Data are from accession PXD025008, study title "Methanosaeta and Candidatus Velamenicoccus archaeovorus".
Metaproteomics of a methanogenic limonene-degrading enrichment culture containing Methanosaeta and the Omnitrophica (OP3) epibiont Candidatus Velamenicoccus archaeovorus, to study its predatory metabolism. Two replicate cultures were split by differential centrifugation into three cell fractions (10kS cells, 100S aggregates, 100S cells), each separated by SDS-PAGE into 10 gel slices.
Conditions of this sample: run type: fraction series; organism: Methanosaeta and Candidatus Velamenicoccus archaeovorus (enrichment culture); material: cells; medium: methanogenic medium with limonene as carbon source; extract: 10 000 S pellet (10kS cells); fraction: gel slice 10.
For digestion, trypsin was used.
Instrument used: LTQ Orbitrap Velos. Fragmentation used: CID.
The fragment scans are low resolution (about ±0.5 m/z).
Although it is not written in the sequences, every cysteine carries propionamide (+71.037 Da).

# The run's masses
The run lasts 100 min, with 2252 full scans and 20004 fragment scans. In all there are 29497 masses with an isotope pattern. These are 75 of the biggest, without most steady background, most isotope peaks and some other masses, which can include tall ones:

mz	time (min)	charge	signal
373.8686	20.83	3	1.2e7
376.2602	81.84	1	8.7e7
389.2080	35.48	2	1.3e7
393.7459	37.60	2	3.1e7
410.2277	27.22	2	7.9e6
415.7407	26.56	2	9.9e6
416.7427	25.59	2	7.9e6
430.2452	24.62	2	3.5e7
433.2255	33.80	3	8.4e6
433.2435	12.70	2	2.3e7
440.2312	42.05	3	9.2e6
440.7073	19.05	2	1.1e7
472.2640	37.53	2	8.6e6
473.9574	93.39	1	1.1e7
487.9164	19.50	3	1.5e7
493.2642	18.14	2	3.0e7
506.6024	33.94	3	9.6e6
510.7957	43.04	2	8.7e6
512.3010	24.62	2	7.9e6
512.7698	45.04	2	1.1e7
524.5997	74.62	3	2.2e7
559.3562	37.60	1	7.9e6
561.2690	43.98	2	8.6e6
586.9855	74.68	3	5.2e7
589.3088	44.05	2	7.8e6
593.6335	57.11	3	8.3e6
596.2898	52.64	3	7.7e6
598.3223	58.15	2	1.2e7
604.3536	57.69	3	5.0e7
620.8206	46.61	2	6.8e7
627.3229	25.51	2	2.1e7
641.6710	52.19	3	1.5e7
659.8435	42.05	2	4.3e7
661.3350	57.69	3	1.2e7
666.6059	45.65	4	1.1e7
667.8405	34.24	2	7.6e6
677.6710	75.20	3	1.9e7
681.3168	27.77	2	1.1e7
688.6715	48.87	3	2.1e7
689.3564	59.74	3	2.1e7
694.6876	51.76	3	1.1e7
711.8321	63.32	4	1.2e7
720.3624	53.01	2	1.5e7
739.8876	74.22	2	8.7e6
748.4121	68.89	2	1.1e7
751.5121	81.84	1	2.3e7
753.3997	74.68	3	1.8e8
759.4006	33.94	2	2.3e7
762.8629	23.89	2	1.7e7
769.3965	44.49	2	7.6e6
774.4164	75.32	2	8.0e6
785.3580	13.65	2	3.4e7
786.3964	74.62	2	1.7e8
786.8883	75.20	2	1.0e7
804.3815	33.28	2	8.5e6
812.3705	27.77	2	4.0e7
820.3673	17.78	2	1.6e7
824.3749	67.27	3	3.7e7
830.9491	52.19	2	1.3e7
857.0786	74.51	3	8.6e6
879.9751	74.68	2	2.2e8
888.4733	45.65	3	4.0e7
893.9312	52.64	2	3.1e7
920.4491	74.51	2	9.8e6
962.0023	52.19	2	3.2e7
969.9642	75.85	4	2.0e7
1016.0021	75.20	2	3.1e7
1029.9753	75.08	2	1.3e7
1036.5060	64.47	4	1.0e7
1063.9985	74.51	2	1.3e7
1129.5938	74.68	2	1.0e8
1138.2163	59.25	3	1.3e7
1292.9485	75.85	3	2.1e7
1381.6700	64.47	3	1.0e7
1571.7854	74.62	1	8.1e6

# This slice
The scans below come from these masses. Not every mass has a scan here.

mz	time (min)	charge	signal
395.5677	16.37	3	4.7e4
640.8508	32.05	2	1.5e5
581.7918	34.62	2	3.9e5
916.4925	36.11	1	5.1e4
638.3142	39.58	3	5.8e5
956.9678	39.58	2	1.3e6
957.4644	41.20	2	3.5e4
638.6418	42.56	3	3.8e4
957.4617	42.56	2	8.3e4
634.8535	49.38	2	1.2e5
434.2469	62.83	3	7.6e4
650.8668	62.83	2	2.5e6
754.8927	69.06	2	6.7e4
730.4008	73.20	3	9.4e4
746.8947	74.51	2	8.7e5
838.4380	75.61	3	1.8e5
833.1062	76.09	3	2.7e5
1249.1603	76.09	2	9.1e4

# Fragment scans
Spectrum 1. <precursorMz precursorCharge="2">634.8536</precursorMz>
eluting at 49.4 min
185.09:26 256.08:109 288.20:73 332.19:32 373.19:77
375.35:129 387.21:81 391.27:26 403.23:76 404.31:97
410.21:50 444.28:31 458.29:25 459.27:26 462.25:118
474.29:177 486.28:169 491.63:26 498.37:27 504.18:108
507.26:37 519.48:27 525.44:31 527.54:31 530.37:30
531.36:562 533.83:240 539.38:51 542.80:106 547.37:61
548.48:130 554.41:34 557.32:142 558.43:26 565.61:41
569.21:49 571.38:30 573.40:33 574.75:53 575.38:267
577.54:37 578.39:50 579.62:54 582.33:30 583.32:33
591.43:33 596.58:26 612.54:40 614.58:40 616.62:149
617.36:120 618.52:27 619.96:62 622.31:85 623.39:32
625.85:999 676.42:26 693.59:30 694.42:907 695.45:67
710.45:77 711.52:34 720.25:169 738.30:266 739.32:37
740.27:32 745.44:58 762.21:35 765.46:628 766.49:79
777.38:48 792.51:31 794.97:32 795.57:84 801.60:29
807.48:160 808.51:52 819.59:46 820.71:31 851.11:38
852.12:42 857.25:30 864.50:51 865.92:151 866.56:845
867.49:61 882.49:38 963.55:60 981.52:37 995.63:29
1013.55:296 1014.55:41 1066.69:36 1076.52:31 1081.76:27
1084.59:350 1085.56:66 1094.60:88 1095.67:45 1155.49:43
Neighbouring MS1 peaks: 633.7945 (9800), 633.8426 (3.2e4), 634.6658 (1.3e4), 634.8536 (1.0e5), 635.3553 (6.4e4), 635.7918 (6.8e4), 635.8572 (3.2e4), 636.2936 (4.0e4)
Leading candidate: IAAFTAYGSVIR [firm, 99%]
Annotation: 185.09 -> b2, 256.08 -> b3, 288.20 -> y2, 375.35 -> a4, 387.21 -> y3, 403.23 -> b4, 474.29 -> y4, 486.28 -> b5-H2O, 504.18 -> b5, 531.36 -> y5, 533.83 -> y10-H2O^2, 542.80 -> y10^2, 547.37 -> a6, 557.32 -> b6-H2O, 558.43 -> b6-H2O 13C, 575.38 -> b6, 625.85 -> p-H2O^2, 676.42 -> y6-H2O, 694.42 -> y6, 695.45 -> y6 13C, 710.45 -> a7, 738.30 -> b7, 739.32 -> b7 13C, 765.46 -> y7, 766.49 -> y7 13C, 777.38 -> b8-H2O, 864.50 -> b9-H2O, 866.56 -> y8, 867.49 -> y8 13C, 882.49 -> b9, 963.55 -> b10-H2O, 981.52 -> b10, 995.63 -> y9-H2O, 1013.55 -> y9, 1014.55 -> y9 13C, 1076.52 -> b11-H2O, 1084.59 -> y10, 1085.56 -> y10 13C, 1094.60 -> b11, 1095.67 -> b11 13C

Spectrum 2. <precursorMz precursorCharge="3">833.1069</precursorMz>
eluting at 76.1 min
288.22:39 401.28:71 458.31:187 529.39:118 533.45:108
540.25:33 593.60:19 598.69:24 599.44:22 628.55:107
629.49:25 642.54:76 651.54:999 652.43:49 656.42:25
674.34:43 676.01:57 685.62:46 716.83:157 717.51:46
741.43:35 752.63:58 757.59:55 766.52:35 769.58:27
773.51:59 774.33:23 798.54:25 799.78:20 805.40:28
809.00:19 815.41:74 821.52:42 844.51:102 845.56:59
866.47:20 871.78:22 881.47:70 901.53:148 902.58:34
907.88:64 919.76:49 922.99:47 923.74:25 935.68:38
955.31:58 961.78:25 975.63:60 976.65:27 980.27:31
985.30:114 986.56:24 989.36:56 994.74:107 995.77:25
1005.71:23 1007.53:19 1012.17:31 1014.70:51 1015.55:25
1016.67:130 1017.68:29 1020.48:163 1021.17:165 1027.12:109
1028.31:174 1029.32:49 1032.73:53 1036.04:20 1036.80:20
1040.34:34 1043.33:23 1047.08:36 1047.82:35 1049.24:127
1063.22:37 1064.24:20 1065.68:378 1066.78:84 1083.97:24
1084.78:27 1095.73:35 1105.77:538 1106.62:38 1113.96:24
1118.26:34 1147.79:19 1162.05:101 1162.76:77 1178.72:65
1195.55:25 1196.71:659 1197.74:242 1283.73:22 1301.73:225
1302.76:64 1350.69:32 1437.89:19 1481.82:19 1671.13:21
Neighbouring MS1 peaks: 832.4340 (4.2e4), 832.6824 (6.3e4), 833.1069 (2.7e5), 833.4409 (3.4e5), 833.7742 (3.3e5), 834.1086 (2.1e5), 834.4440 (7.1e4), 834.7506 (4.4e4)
Leading candidate: TPDLIILDIAMPGMDGSEVAGILR [firm, 99%]
Annotation: 288.22 -> y2, 401.28 -> y3, 458.31 -> y4, 529.39 -> y5, 533.45 -> b10^2, 540.25 -> b5, 628.55 -> y6, 629.49 -> y6 13C, 651.54 -> y13^2, 676.01 -> b13^2, 716.83 -> y14^2, 741.43 -> b14^2, 752.63 -> y15^2, 757.59 -> y7, 766.52 -> b7, 844.51 -> y8, 845.56 -> y8 13C, 881.47 -> b8, 901.53 -> y9, 902.58 -> y9 13C, 922.99 -> y18^2, 935.68 -> b18^2, 985.30 -> b19^2, 994.74 -> b9, 995.77 -> b9 13C, 1016.67 -> y10, 1017.68 -> y10 13C, 1020.48 -> b20^2, 1027.12 -> y20-H2O^2, 1036.04 -> y20^2, 1049.24 -> b21^2, 1065.68 -> b10, 1066.78 -> b10 13C, 1105.77 -> b22^2, 1162.05 -> b23^2, 1178.72 -> b11-H2O, 1196.71 -> b11, 1197.74 -> b11 13C, 1283.73 -> y13-H2O, 1301.73 -> y13, 1302.76 -> y13 13C, 1350.69 -> b13, 1481.82 -> b14

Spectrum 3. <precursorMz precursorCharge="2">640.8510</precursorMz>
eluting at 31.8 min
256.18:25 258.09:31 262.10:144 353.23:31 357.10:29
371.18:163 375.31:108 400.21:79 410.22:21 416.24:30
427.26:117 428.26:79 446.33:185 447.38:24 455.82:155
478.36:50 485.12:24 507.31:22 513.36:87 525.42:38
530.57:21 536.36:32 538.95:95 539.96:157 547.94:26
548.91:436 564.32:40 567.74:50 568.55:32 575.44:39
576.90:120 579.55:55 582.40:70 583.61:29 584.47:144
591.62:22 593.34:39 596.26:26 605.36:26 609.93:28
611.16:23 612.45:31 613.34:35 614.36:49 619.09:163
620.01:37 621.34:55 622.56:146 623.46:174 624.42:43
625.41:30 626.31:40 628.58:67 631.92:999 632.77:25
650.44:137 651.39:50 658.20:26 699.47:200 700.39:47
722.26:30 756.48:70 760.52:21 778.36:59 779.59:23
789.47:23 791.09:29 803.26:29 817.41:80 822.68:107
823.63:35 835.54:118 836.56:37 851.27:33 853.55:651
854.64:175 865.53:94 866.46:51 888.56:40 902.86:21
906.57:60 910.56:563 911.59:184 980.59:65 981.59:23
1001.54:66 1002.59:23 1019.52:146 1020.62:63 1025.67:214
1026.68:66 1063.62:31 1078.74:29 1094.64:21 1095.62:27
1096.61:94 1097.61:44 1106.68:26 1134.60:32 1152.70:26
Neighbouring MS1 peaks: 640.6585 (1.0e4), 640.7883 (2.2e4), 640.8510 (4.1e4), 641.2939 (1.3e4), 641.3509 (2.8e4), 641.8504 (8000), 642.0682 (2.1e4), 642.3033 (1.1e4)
Leading candidate: IAADGPGGPVAISR [firm, 99%]
Annotation: 256.18 -> b3, 262.10 -> y2, 353.23 -> b4-H2O, 371.18 -> b4, 375.31 -> y3, 410.22 -> b5-H2O, 427.26 -> y9^2, 446.33 -> y4, 447.38 -> y4 13C, 455.82 -> y10^2, 507.31 -> b6-H2O, 513.36 -> y11^2, 525.42 -> b6, 539.96 -> y12-H2O^2, 548.91 -> y12^2, 564.32 -> b7-H2O, 582.40 -> b7, 584.47 -> y13^2, 621.34 -> b8-H2O, 631.92 -> p-H2O^2, 699.47 -> y7, 700.39 -> y7 13C, 756.48 -> y8, 817.41 -> b10-H2O, 835.54 -> b10 or y9-H2O, 853.55 -> y9, 854.64 -> y9 13C, 888.56 -> b11-H2O, 906.57 -> b11, 910.56 -> y10, 911.59 -> y10 13C, 1001.54 -> b12-H2O, 1002.59 -> b12-H2O 13C, 1019.52 -> b12, 1020.62 -> b12 13C, 1025.67 -> y11, 1026.68 -> y11 13C, 1096.61 -> y12, 1097.61 -> y12 13C, 1106.68 -> b13

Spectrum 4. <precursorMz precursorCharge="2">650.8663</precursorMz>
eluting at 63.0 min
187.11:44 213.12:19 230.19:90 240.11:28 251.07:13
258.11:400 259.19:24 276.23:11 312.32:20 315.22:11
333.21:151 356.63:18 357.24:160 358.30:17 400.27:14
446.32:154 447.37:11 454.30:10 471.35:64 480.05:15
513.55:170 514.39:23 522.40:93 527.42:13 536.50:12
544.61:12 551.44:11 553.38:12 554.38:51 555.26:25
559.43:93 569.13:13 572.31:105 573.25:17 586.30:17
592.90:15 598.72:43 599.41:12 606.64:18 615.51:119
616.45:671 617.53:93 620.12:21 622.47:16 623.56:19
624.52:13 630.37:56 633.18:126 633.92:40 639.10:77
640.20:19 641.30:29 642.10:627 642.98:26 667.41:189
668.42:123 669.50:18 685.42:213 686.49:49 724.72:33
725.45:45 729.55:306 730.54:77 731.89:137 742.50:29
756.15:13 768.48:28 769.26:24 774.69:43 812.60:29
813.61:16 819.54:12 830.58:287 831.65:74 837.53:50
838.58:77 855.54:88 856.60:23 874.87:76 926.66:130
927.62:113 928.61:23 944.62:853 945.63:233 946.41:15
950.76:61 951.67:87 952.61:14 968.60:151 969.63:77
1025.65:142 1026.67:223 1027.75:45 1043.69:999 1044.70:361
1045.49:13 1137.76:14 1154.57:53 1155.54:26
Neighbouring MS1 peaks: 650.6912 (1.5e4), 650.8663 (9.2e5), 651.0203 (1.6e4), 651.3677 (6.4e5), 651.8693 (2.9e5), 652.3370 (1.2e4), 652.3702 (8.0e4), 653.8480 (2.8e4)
Leading candidate: AWVNTLGLLGEK [firm, 99%]
Annotation: 230.19 -> a2, 240.11 -> b2-H2O, 258.11 -> b2, 333.21 -> y3, 357.24 -> b3, 358.30 -> b3 13C, 446.32 -> y4, 447.37 -> y4 13C, 471.35 -> b4, 513.55 -> y10-H2O^2, 522.40 -> y10^2, 554.38 -> b5-H2O, 559.43 -> y5, 572.31 -> b5, 573.25 -> b5 13C, 615.51 -> y11^2, 616.45 -> y6, 617.53 -> y6 13C, 642.10 -> p-H2O^2, 667.41 -> b6-H2O, 685.42 -> b6, 686.49 -> b6 13C, 725.45 -> b7-NH3, 729.55 -> y7, 730.54 -> y7 13C, 742.50 -> b7, 812.60 -> y8-H2O, 830.58 -> y8, 831.65 -> y8 13C, 837.53 -> b8-H2O, 838.58 -> b8-NH3, 855.54 -> b8, 856.60 -> b8 13C, 926.66 -> y9-H2O, 944.62 -> y9, 945.63 -> y9 13C, 951.67 -> b9-NH3, 952.61 -> b9-NH3 13C, 968.60 -> b9, 969.63 -> b9 13C, 1025.65 -> b10, 1026.67 -> y10-NH3, 1027.75 -> y10-NH3 13C, 1043.69 -> y10, 1044.70 -> y10 13C, 1154.57 -> b11, 1155.54 -> b11 13C

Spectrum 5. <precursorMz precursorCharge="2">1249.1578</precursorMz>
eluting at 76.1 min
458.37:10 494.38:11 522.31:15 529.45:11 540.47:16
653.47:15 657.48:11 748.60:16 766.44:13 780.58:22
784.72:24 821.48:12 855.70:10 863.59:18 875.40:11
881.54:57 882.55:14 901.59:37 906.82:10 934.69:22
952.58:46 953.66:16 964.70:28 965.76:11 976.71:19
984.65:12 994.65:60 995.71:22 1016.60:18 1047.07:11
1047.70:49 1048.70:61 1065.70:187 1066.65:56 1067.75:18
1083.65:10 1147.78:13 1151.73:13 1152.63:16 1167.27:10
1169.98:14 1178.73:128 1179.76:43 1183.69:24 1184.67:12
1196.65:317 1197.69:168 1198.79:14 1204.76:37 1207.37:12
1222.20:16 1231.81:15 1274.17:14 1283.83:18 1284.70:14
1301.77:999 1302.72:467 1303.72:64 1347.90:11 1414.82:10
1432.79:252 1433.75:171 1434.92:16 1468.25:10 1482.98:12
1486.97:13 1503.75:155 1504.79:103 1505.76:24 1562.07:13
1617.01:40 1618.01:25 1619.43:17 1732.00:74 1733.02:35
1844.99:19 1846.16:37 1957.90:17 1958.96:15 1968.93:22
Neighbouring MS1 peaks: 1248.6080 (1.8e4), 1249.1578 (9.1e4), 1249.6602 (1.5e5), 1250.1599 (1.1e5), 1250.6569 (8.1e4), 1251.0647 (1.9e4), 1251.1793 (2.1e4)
The same neutral mass as scan 2, at another charge and at about the same time. Recurring here: that scan's b8, b9, b10, b11, y5, y9 and y13.
Leading candidate: TPDLIILDIAMPGMDGSEVAGILR [firm, 99%]
Annotation: 529.45 -> y5, 881.54 -> b8, 882.55 -> b8 13C, 901.59 -> y9, 994.65 -> b9, 995.71 -> b9 13C, 1047.70 -> b10-H2O, 1048.70 -> b10-NH3, 1065.70 -> b10, 1066.65 -> b10 13C, 1178.73 -> b11-H2O, 1179.76 -> b11-H2O 13C, 1196.65 -> b11, 1197.69 -> b11 13C, 1204.76 -> y12, 1301.77 -> y13, 1302.72 -> y13 13C, 1432.79 -> y14, 1433.75 -> y14 13C, 1503.75 -> y15, 1504.79 -> y15 13C, 1617.01 -> y16, 1618.01 -> y16 13C, 1732.00 -> y17, 1733.02 -> y17 13C, 1968.93 -> b19

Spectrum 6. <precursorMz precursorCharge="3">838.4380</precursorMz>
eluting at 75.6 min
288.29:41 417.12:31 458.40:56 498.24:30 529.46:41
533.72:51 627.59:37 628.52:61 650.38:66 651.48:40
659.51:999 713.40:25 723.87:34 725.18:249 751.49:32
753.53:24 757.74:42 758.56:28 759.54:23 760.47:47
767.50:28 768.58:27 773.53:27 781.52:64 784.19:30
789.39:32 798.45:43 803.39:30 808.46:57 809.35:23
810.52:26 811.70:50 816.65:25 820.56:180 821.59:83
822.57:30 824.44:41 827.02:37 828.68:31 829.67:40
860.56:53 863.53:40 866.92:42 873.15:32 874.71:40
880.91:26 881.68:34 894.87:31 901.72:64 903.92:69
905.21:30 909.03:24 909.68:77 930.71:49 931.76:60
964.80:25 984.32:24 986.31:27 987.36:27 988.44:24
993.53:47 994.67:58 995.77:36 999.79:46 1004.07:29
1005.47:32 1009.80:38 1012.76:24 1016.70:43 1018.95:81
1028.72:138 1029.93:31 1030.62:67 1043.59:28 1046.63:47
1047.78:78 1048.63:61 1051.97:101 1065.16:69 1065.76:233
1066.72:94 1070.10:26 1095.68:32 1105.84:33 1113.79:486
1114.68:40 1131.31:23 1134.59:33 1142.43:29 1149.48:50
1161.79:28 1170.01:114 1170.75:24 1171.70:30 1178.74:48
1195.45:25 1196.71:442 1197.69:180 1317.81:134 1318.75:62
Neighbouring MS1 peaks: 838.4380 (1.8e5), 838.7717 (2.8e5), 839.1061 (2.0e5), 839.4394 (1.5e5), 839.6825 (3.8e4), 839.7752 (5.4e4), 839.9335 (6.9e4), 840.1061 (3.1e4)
Relative to scan 5, this peptide measures about 15.99 Da heavier. Shared peaks include that scan's b8, b9, b10, b11, y5 and y9. Shifted by that mass: that scan's y13 to 1317.81.
Leading candidate: TPDLIILDIAMPGM[+15.9949]DGSEVAGILR [firm, 98%]
Annotation: 288.29 -> y2, 458.40 -> y4, 529.46 -> y5, 628.52 -> y6, 659.51 -> y13^2, 725.18 -> y14^2, 881.68 -> b8, 901.72 -> y9, 994.67 -> b9, 995.77 -> b9 13C, 1016.70 -> y10, 1028.72 -> b20^2, 1065.76 -> b10, 1066.72 -> b10 13C, 1113.79 -> b22^2, 1170.01 -> b23^2, 1196.71 -> b11, 1197.69 -> b11 13C, 1317.81 -> y13, 1318.75 -> y13 13C

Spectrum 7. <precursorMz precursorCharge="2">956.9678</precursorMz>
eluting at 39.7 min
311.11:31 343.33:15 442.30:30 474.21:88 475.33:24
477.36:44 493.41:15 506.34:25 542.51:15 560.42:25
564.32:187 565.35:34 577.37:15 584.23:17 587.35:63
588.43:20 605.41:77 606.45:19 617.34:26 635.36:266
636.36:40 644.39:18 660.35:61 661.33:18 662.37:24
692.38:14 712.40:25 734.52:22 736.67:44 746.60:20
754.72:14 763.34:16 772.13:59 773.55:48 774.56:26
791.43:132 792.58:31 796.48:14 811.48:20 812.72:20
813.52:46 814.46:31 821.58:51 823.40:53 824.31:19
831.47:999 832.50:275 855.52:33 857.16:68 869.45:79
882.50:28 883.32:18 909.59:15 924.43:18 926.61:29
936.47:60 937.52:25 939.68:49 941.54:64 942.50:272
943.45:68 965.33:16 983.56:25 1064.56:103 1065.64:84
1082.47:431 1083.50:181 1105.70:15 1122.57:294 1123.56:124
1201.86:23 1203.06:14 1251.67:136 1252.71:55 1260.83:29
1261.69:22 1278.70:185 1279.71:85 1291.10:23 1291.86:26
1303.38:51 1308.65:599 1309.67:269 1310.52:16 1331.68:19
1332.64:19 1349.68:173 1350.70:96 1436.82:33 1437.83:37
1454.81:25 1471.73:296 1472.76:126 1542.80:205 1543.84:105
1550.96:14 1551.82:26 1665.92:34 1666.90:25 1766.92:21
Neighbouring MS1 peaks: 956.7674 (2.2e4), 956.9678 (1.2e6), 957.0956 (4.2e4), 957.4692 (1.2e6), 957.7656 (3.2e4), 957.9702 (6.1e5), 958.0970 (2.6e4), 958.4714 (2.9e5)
Leading candidate: LSAVAYGEYQPVASNDTK [firm, 99%]
Annotation: 442.30 -> b5, 477.36 -> y4, 564.32 -> y5, 565.35 -> y5 13C, 587.35 -> b6-H2O, 588.43 -> b6-H2O 13C, 605.41 -> b6, 606.45 -> b6 13C, 635.36 -> y6, 636.36 -> y6 13C, 644.39 -> b7-H2O, 662.37 -> b7, 734.52 -> y7, 772.13 -> y14^2, 773.55 -> b8-H2O, 774.56 -> b8-H2O 13C, 791.43 -> b8, 792.58 -> b8 13C, 813.52 -> y8-H2O, 821.58 -> y15^2, 831.47 -> y8, 832.50 -> y8 13C, 857.16 -> y16^2, 926.61 -> a9, 936.47 -> b9-H2O, 941.54 -> y9-H2O, 942.50 -> y9-NH3, 943.45 -> y9-NH3 13C, 1064.56 -> b10-H2O, 1065.64 -> b10-H2O 13C, 1082.47 -> b10, 1083.50 -> b10 13C, 1122.57 -> y10, 1123.56 -> y10 13C, 1251.67 -> y11, 1252.71 -> y11 13C, 1278.70 -> b12, 1279.71 -> b12 13C, 1308.65 -> y12, 1309.67 -> y12 13C, 1331.68 -> b13-H2O, 1349.68 -> b13, 1350.70 -> b13 13C, 1436.82 -> b14, 1471.73 -> y13, 1472.76 -> y13 13C, 1542.80 -> y14, 1543.84 -> y14 13C, 1665.92 -> b16, 1666.90 -> b16 13C, 1766.92 -> b17

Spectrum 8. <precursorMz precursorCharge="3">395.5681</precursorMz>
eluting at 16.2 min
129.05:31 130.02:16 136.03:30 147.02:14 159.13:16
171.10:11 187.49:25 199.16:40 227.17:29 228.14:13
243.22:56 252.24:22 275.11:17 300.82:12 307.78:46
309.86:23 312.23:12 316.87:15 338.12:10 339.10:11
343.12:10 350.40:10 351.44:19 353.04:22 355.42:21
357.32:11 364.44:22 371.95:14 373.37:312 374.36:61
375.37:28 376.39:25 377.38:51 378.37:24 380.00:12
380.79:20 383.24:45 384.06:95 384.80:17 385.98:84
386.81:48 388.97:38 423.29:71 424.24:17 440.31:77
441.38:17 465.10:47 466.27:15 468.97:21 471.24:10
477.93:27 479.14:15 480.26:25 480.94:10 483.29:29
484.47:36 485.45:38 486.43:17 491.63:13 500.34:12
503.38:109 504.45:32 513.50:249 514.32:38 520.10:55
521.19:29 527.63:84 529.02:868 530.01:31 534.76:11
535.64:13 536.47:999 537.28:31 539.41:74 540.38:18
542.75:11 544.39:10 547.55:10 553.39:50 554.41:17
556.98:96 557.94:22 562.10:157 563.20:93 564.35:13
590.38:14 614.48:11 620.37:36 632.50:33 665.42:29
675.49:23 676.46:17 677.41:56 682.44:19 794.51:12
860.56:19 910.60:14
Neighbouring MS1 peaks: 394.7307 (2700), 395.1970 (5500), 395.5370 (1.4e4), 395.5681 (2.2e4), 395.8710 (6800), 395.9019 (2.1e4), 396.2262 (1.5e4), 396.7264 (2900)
Leading candidate: KPVDIEEVKK [firm, 99%]
Annotation: 373.37 -> y6^2, 423.29 -> b4-NH3, 424.24 -> b4-NH3 13C, 440.31 -> b4, 441.38 -> b4 13C, 485.45 -> y4-H2O, 503.38 -> y4, 504.45 -> y4 13C, 529.02 -> y9^2, 553.39 -> b5, 554.41 -> b5 13C, 632.50 -> y5

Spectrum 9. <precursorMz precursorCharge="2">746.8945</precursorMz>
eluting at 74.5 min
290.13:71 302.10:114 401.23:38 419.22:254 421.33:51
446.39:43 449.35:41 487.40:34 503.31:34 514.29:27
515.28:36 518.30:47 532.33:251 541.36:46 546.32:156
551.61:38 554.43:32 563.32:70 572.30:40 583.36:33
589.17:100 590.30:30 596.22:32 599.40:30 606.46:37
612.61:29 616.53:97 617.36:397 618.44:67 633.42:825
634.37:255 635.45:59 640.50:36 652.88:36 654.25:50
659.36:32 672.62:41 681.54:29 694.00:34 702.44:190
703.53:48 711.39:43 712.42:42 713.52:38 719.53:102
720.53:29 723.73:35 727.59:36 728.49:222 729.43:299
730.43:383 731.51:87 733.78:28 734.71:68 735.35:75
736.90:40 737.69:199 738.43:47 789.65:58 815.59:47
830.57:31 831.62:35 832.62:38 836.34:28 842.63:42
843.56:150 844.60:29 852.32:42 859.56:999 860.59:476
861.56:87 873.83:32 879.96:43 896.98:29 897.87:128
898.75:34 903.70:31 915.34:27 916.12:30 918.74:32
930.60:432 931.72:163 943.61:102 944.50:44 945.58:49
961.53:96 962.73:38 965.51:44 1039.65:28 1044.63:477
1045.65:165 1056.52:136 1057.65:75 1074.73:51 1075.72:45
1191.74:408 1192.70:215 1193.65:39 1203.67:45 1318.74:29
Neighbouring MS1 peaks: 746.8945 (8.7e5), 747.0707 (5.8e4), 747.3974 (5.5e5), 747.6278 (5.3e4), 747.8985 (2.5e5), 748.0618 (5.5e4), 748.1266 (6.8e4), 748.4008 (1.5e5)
Leading candidate: MGIFNAIITIEDR [firm, 99%]
Annotation: 290.13 -> y2, 302.10 -> b3, 401.23 -> y3-H2O, 419.22 -> y3, 449.35 -> b4, 514.29 -> y4-H2O, 515.28 -> y4-NH3, 532.33 -> y4, 546.32 -> b5-NH3, 563.32 -> b5, 617.36 -> b6-NH3, 618.44 -> b6-NH3 13C, 633.42 -> y5, 634.37 -> b6, 635.45 -> b6 13C, 728.49 -> y6-H2O, 729.43 -> b7-H2O or y6-NH3, 730.43 -> b7-NH3, 731.51 -> b7-NH3 13C, 843.56 -> b8-NH3, 844.60 -> b8-NH3 13C, 859.56 -> y7, 930.60 -> y8, 931.72 -> y8 13C, 943.61 -> b9-H2O, 961.53 -> b9, 1044.63 -> y9, 1045.65 -> y9 13C, 1074.73 -> b10, 1191.74 -> y10, 1192.70 -> y10 13C, 1203.67 -> b11, 1318.74 -> b12

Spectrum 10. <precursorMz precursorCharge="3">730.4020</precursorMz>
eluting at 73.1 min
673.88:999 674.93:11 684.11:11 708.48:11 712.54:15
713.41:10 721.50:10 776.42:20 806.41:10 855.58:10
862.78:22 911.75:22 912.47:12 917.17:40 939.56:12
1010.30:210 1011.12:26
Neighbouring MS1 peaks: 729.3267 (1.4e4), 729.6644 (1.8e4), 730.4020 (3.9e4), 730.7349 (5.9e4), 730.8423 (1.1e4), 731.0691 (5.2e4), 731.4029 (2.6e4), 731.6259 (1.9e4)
Leading candidate: GIPVVFLSVLAQKEDIEM[+15.9949]GK [good, 90%]
Annotation: 673.88 -> y18^3, 862.78 -> y15^2, 1010.30 -> y18^2

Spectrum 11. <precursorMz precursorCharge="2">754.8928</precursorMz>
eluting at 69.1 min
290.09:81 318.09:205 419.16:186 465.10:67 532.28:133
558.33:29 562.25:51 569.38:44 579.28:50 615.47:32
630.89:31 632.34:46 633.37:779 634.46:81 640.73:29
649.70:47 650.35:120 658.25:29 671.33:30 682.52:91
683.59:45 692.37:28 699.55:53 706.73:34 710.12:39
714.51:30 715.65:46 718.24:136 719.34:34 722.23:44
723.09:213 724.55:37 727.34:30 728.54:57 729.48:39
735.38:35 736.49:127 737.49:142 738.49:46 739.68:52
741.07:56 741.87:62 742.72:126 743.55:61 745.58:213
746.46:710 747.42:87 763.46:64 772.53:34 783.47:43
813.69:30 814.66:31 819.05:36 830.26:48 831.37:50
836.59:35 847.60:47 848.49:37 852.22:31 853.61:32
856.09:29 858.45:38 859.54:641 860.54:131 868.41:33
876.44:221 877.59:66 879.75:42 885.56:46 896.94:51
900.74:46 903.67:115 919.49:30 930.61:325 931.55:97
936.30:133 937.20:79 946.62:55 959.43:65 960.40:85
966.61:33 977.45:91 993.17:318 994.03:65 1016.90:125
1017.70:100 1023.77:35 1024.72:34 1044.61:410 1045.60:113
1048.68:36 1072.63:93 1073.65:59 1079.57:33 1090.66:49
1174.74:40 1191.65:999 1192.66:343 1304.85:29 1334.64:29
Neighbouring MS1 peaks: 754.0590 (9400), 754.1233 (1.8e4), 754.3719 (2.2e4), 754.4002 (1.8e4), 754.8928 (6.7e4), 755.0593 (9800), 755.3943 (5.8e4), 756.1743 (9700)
Compared with scan 9, this peptide measures about 16.00 Da heavier. Recurring here: scan 9's y2, y3, y4, y5, y7, y8, y9 and y10. Moved by the same mass: scan 9's b3 to 318.09, b5 to 579.28, b6 to 650.35, b9 to 977.45, b10 to 1090.66.
Leading candidate: M[+15.9949]GIFNAIITIEDR [firm, 99%]
Annotation: 290.09 -> y2, 318.09 -> b3, 419.16 -> y3, 532.28 -> y4, 562.25 -> b5-NH3, 579.28 -> b5, 632.34 -> b6-H2O, 633.37 -> y5, 634.46 -> y5 13C, 650.35 -> b6, 735.38 -> a7, 746.46 -> y6, 747.42 -> y6 13C, 763.46 -> b7, 858.45 -> b8-H2O, 859.54 -> y7, 860.54 -> y7 13C, 876.44 -> b8, 877.59 -> b8 13C, 930.61 -> y8, 931.55 -> y8 13C, 977.45 -> b9, 1044.61 -> y9, 1045.60 -> y9 13C, 1072.63 -> b10-H2O, 1090.66 -> b10, 1174.74 -> y10-NH3, 1191.65 -> y10, 1192.66 -> y10 13C, 1304.85 -> y11, 1334.64 -> b12

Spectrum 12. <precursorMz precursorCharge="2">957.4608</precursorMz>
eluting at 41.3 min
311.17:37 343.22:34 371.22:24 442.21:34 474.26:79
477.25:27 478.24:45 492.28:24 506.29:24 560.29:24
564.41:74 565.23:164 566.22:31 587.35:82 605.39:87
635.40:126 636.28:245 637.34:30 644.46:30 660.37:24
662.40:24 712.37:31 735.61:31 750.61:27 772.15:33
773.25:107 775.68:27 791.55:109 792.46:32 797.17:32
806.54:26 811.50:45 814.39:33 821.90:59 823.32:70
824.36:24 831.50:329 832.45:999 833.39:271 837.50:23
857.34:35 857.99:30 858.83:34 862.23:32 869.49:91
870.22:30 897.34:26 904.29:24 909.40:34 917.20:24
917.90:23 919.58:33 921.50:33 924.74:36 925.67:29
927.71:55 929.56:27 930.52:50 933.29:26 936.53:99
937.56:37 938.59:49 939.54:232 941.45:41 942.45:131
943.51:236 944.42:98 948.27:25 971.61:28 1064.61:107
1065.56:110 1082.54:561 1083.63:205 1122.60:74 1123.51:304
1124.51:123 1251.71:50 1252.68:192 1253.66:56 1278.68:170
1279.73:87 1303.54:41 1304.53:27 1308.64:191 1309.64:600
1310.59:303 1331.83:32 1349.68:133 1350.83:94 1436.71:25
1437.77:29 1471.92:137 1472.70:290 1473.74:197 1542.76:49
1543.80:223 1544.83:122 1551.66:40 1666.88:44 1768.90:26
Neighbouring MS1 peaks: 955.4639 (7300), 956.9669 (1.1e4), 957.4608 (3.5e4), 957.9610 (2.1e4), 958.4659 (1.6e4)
Relative to scan 7, this peptide measures about 0.99 Da heavier. The peaks in common include scan 7's b6, b7, b8, b10, b12, b13, b14 and y15^2.
Leading candidate: LSAVAYGEYQPVASN[+0.9840]DTK [good, 95%]
Annotation: 343.22 -> a4, 371.22 -> b4, 442.21 -> b5, 478.24 -> y4, 565.23 -> y5, 566.22 -> y5 13C, 587.35 -> b6-H2O, 605.39 -> b6, 636.28 -> y6, 637.34 -> y6 13C, 644.46 -> b7-H2O, 662.40 -> b7, 791.55 -> b8, 792.46 -> b8 13C, 814.39 -> y8-H2O, 821.90 -> y15^2, 832.45 -> y8, 833.39 -> y8 13C, 936.53 -> b9-H2O, 937.56 -> b9-H2O 13C, 942.45 -> y9-H2O, 943.51 -> y9-NH3, 944.42 -> y9-NH3 13C, 1064.61 -> b10-H2O, 1065.56 -> b10-NH3, 1082.54 -> b10, 1083.63 -> b10 13C, 1123.51 -> y10, 1124.51 -> y10 13C, 1252.68 -> y11, 1253.66 -> y11 13C, 1278.68 -> b12, 1279.73 -> b12 13C, 1309.64 -> y12, 1310.59 -> y12 13C, 1331.83 -> b13-H2O, 1349.68 -> b13, 1350.83 -> b13 13C, 1436.71 -> b14, 1472.70 -> y13, 1473.74 -> y13 13C, 1543.80 -> y14, 1544.83 -> y14 13C, 1551.66 -> b15, 1666.88 -> b16

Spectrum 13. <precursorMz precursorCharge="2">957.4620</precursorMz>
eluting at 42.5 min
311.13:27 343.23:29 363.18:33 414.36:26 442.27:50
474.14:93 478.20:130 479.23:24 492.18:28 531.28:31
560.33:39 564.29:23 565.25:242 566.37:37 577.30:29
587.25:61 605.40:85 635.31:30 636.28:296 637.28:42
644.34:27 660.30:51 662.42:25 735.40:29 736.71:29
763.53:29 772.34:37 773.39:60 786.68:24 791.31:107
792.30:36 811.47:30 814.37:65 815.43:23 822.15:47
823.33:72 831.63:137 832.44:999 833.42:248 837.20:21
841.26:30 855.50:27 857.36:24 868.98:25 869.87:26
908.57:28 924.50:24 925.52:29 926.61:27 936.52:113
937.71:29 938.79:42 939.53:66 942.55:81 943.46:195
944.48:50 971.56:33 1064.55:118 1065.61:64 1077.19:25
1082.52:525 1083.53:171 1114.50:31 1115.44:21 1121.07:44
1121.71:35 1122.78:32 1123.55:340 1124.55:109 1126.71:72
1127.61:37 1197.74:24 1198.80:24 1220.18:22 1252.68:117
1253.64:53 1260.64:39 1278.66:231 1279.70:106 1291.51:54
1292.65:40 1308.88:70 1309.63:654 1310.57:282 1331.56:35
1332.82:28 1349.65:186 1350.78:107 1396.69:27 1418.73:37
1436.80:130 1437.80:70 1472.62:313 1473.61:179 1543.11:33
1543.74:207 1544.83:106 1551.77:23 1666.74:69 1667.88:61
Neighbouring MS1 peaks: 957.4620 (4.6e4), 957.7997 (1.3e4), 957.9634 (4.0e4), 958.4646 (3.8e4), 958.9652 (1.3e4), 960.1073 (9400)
Same precursor as scan 12. Shared peaks include that scan's y5, y6, y8, y10, y11, y12, y13 and y14.
Leading candidate: LSAVAYGEYQPVASN[+0.9840]DTK [firm, 98%]
Annotation: 343.23 -> a4, 363.18 -> y3, 414.36 -> a5, 442.27 -> b5, 478.20 -> y4, 479.23 -> y4 13C, 565.25 -> y5, 566.37 -> y5 13C, 577.30 -> a6, 587.25 -> b6-H2O, 605.40 -> b6, 636.28 -> y6, 637.28 -> y6 13C, 644.34 -> b7-H2O, 662.42 -> b7, 735.40 -> y7, 772.34 -> y14^2, 773.39 -> b8-H2O, 791.31 -> b8, 792.30 -> b8 13C, 814.37 -> y8-H2O, 832.44 -> y8, 833.42 -> y8 13C, 936.52 -> b9-H2O, 937.71 -> b9-H2O 13C, 942.55 -> y9-H2O, 943.46 -> y9-NH3, 944.48 -> y9-NH3 13C, 1064.55 -> b10-H2O, 1082.52 -> b10, 1083.53 -> b10 13C, 1123.55 -> y10, 1124.55 -> y10 13C, 1252.68 -> y11, 1253.64 -> y11 13C, 1260.64 -> b12-H2O, 1278.66 -> b12, 1279.70 -> b12 13C, 1291.51 -> y12-H2O, 1309.63 -> y12, 1310.57 -> y12 13C, 1349.65 -> b13, 1350.78 -> b13 13C, 1418.73 -> b14-H2O, 1436.80 -> b14, 1437.80 -> b14 13C, 1472.62 -> y13, 1473.61 -> y13 13C, 1543.74 -> y14, 1544.83 -> y14 13C, 1551.77 -> b15, 1666.74 -> b16, 1667.88 -> b16 13C

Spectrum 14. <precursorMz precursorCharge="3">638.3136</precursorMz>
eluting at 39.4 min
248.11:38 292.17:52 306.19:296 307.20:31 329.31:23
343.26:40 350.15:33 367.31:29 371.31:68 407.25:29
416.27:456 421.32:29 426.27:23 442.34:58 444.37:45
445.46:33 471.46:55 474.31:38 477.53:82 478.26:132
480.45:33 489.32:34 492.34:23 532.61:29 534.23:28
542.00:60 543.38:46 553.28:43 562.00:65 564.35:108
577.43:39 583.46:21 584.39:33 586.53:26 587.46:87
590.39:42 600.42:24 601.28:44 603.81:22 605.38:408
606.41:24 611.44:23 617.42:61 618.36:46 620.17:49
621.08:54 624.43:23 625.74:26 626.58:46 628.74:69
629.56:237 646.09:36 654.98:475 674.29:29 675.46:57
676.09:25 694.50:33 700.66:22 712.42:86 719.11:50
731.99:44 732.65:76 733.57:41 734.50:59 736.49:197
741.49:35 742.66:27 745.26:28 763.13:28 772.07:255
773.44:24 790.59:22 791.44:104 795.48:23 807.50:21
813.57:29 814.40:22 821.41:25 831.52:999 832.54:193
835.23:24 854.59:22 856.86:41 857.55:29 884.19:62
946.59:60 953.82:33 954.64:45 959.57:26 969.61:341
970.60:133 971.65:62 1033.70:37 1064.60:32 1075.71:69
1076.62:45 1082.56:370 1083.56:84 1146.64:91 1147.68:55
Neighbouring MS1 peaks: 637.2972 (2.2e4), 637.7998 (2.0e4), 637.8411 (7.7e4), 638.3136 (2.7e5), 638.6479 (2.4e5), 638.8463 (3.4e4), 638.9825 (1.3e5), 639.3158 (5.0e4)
Same neutral mass as scan 7, at another charge and at about the same time. Recurring here: that scan's b5, b6, b8, b10, y5, y7, y8 and y14^2.
Leading candidate: LSAVAYGEYQPVASNDTK [firm, 99%]
Annotation: 371.31 -> b4, 416.27 -> y8^2, 442.34 -> b5, 564.35 -> y5, 587.46 -> b6-H2O, 605.38 -> b6, 606.41 -> b6 13C, 654.98 -> y12^2, 734.50 -> y7, 736.49 -> y13^2, 772.07 -> y14^2, 773.44 -> b8-H2O, 791.44 -> b8, 831.52 -> y8, 832.54 -> y8 13C, 959.57 -> y9, 1082.56 -> b10, 1083.56 -> b10 13C

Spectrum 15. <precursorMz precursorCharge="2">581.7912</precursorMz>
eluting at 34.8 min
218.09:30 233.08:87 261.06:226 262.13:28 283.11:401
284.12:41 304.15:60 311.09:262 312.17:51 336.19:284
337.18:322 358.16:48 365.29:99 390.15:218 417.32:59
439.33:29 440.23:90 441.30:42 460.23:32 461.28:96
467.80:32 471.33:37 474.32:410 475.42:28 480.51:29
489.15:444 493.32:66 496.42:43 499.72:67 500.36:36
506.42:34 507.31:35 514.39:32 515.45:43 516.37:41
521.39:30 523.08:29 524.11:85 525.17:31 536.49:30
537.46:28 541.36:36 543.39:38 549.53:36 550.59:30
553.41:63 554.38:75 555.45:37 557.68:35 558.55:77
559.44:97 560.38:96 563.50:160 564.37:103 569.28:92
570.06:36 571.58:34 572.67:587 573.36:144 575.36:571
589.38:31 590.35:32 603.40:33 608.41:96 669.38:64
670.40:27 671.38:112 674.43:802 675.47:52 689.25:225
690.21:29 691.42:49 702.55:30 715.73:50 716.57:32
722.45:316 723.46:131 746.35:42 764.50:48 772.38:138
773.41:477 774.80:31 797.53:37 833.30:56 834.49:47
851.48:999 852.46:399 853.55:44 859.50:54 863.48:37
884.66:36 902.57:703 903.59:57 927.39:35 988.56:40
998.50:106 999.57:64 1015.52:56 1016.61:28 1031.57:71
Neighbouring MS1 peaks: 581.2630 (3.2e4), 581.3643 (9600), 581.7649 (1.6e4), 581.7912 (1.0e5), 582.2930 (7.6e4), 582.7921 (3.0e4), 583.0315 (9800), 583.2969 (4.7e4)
Leading candidate: MEEVVTGIER [firm, 99%]
Annotation: 233.08 -> a2, 261.06 -> b2, 304.15 -> y2, 390.15 -> b3, 417.32 -> y3, 461.28 -> a4, 474.32 -> y4, 475.42 -> y4 13C, 489.15 -> b4, 572.67 -> p-H2O^2, 575.36 -> y5, 671.38 -> b6-H2O, 674.43 -> y6, 675.47 -> y6 13C, 689.25 -> b6, 690.21 -> b6 13C, 746.35 -> b7, 773.41 -> y7, 859.50 -> b8, 902.57 -> y8, 903.59 -> y8 13C, 988.56 -> b9, 1031.57 -> y9

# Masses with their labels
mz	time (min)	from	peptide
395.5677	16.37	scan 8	KPVDIEEVKK
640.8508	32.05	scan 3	IAADGPGGPVAISR
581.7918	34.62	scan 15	MEEVVTGIER
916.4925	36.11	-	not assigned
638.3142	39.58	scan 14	LSAVAYGEYQPVASNDTK
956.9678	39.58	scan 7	LSAVAYGEYQPVASNDTK
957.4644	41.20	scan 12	LSAVAYGEYQPVASN[+0.9840]DTK
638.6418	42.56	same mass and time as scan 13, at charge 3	LSAVAYGEYQPVASN[+0.9840]DTK
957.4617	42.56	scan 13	LSAVAYGEYQPVASN[+0.9840]DTK
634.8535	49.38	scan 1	IAAFTAYGSVIR
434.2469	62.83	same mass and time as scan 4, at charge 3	AWVNTLGLLGEK
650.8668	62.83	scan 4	AWVNTLGLLGEK
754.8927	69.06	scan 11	M[+15.9949]GIFNAIITIEDR
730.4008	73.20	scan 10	GIPVVFLSVLAQKEDIEM[+15.9949]GK
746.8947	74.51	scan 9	MGIFNAIITIEDR
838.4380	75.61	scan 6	TPDLIILDIAMPGM[+15.9949]DGSEVAGILR
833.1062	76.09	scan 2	TPDLIILDIAMPGMDGSEVAGILR
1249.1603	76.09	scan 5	TPDLIILDIAMPGMDGSEVAGILR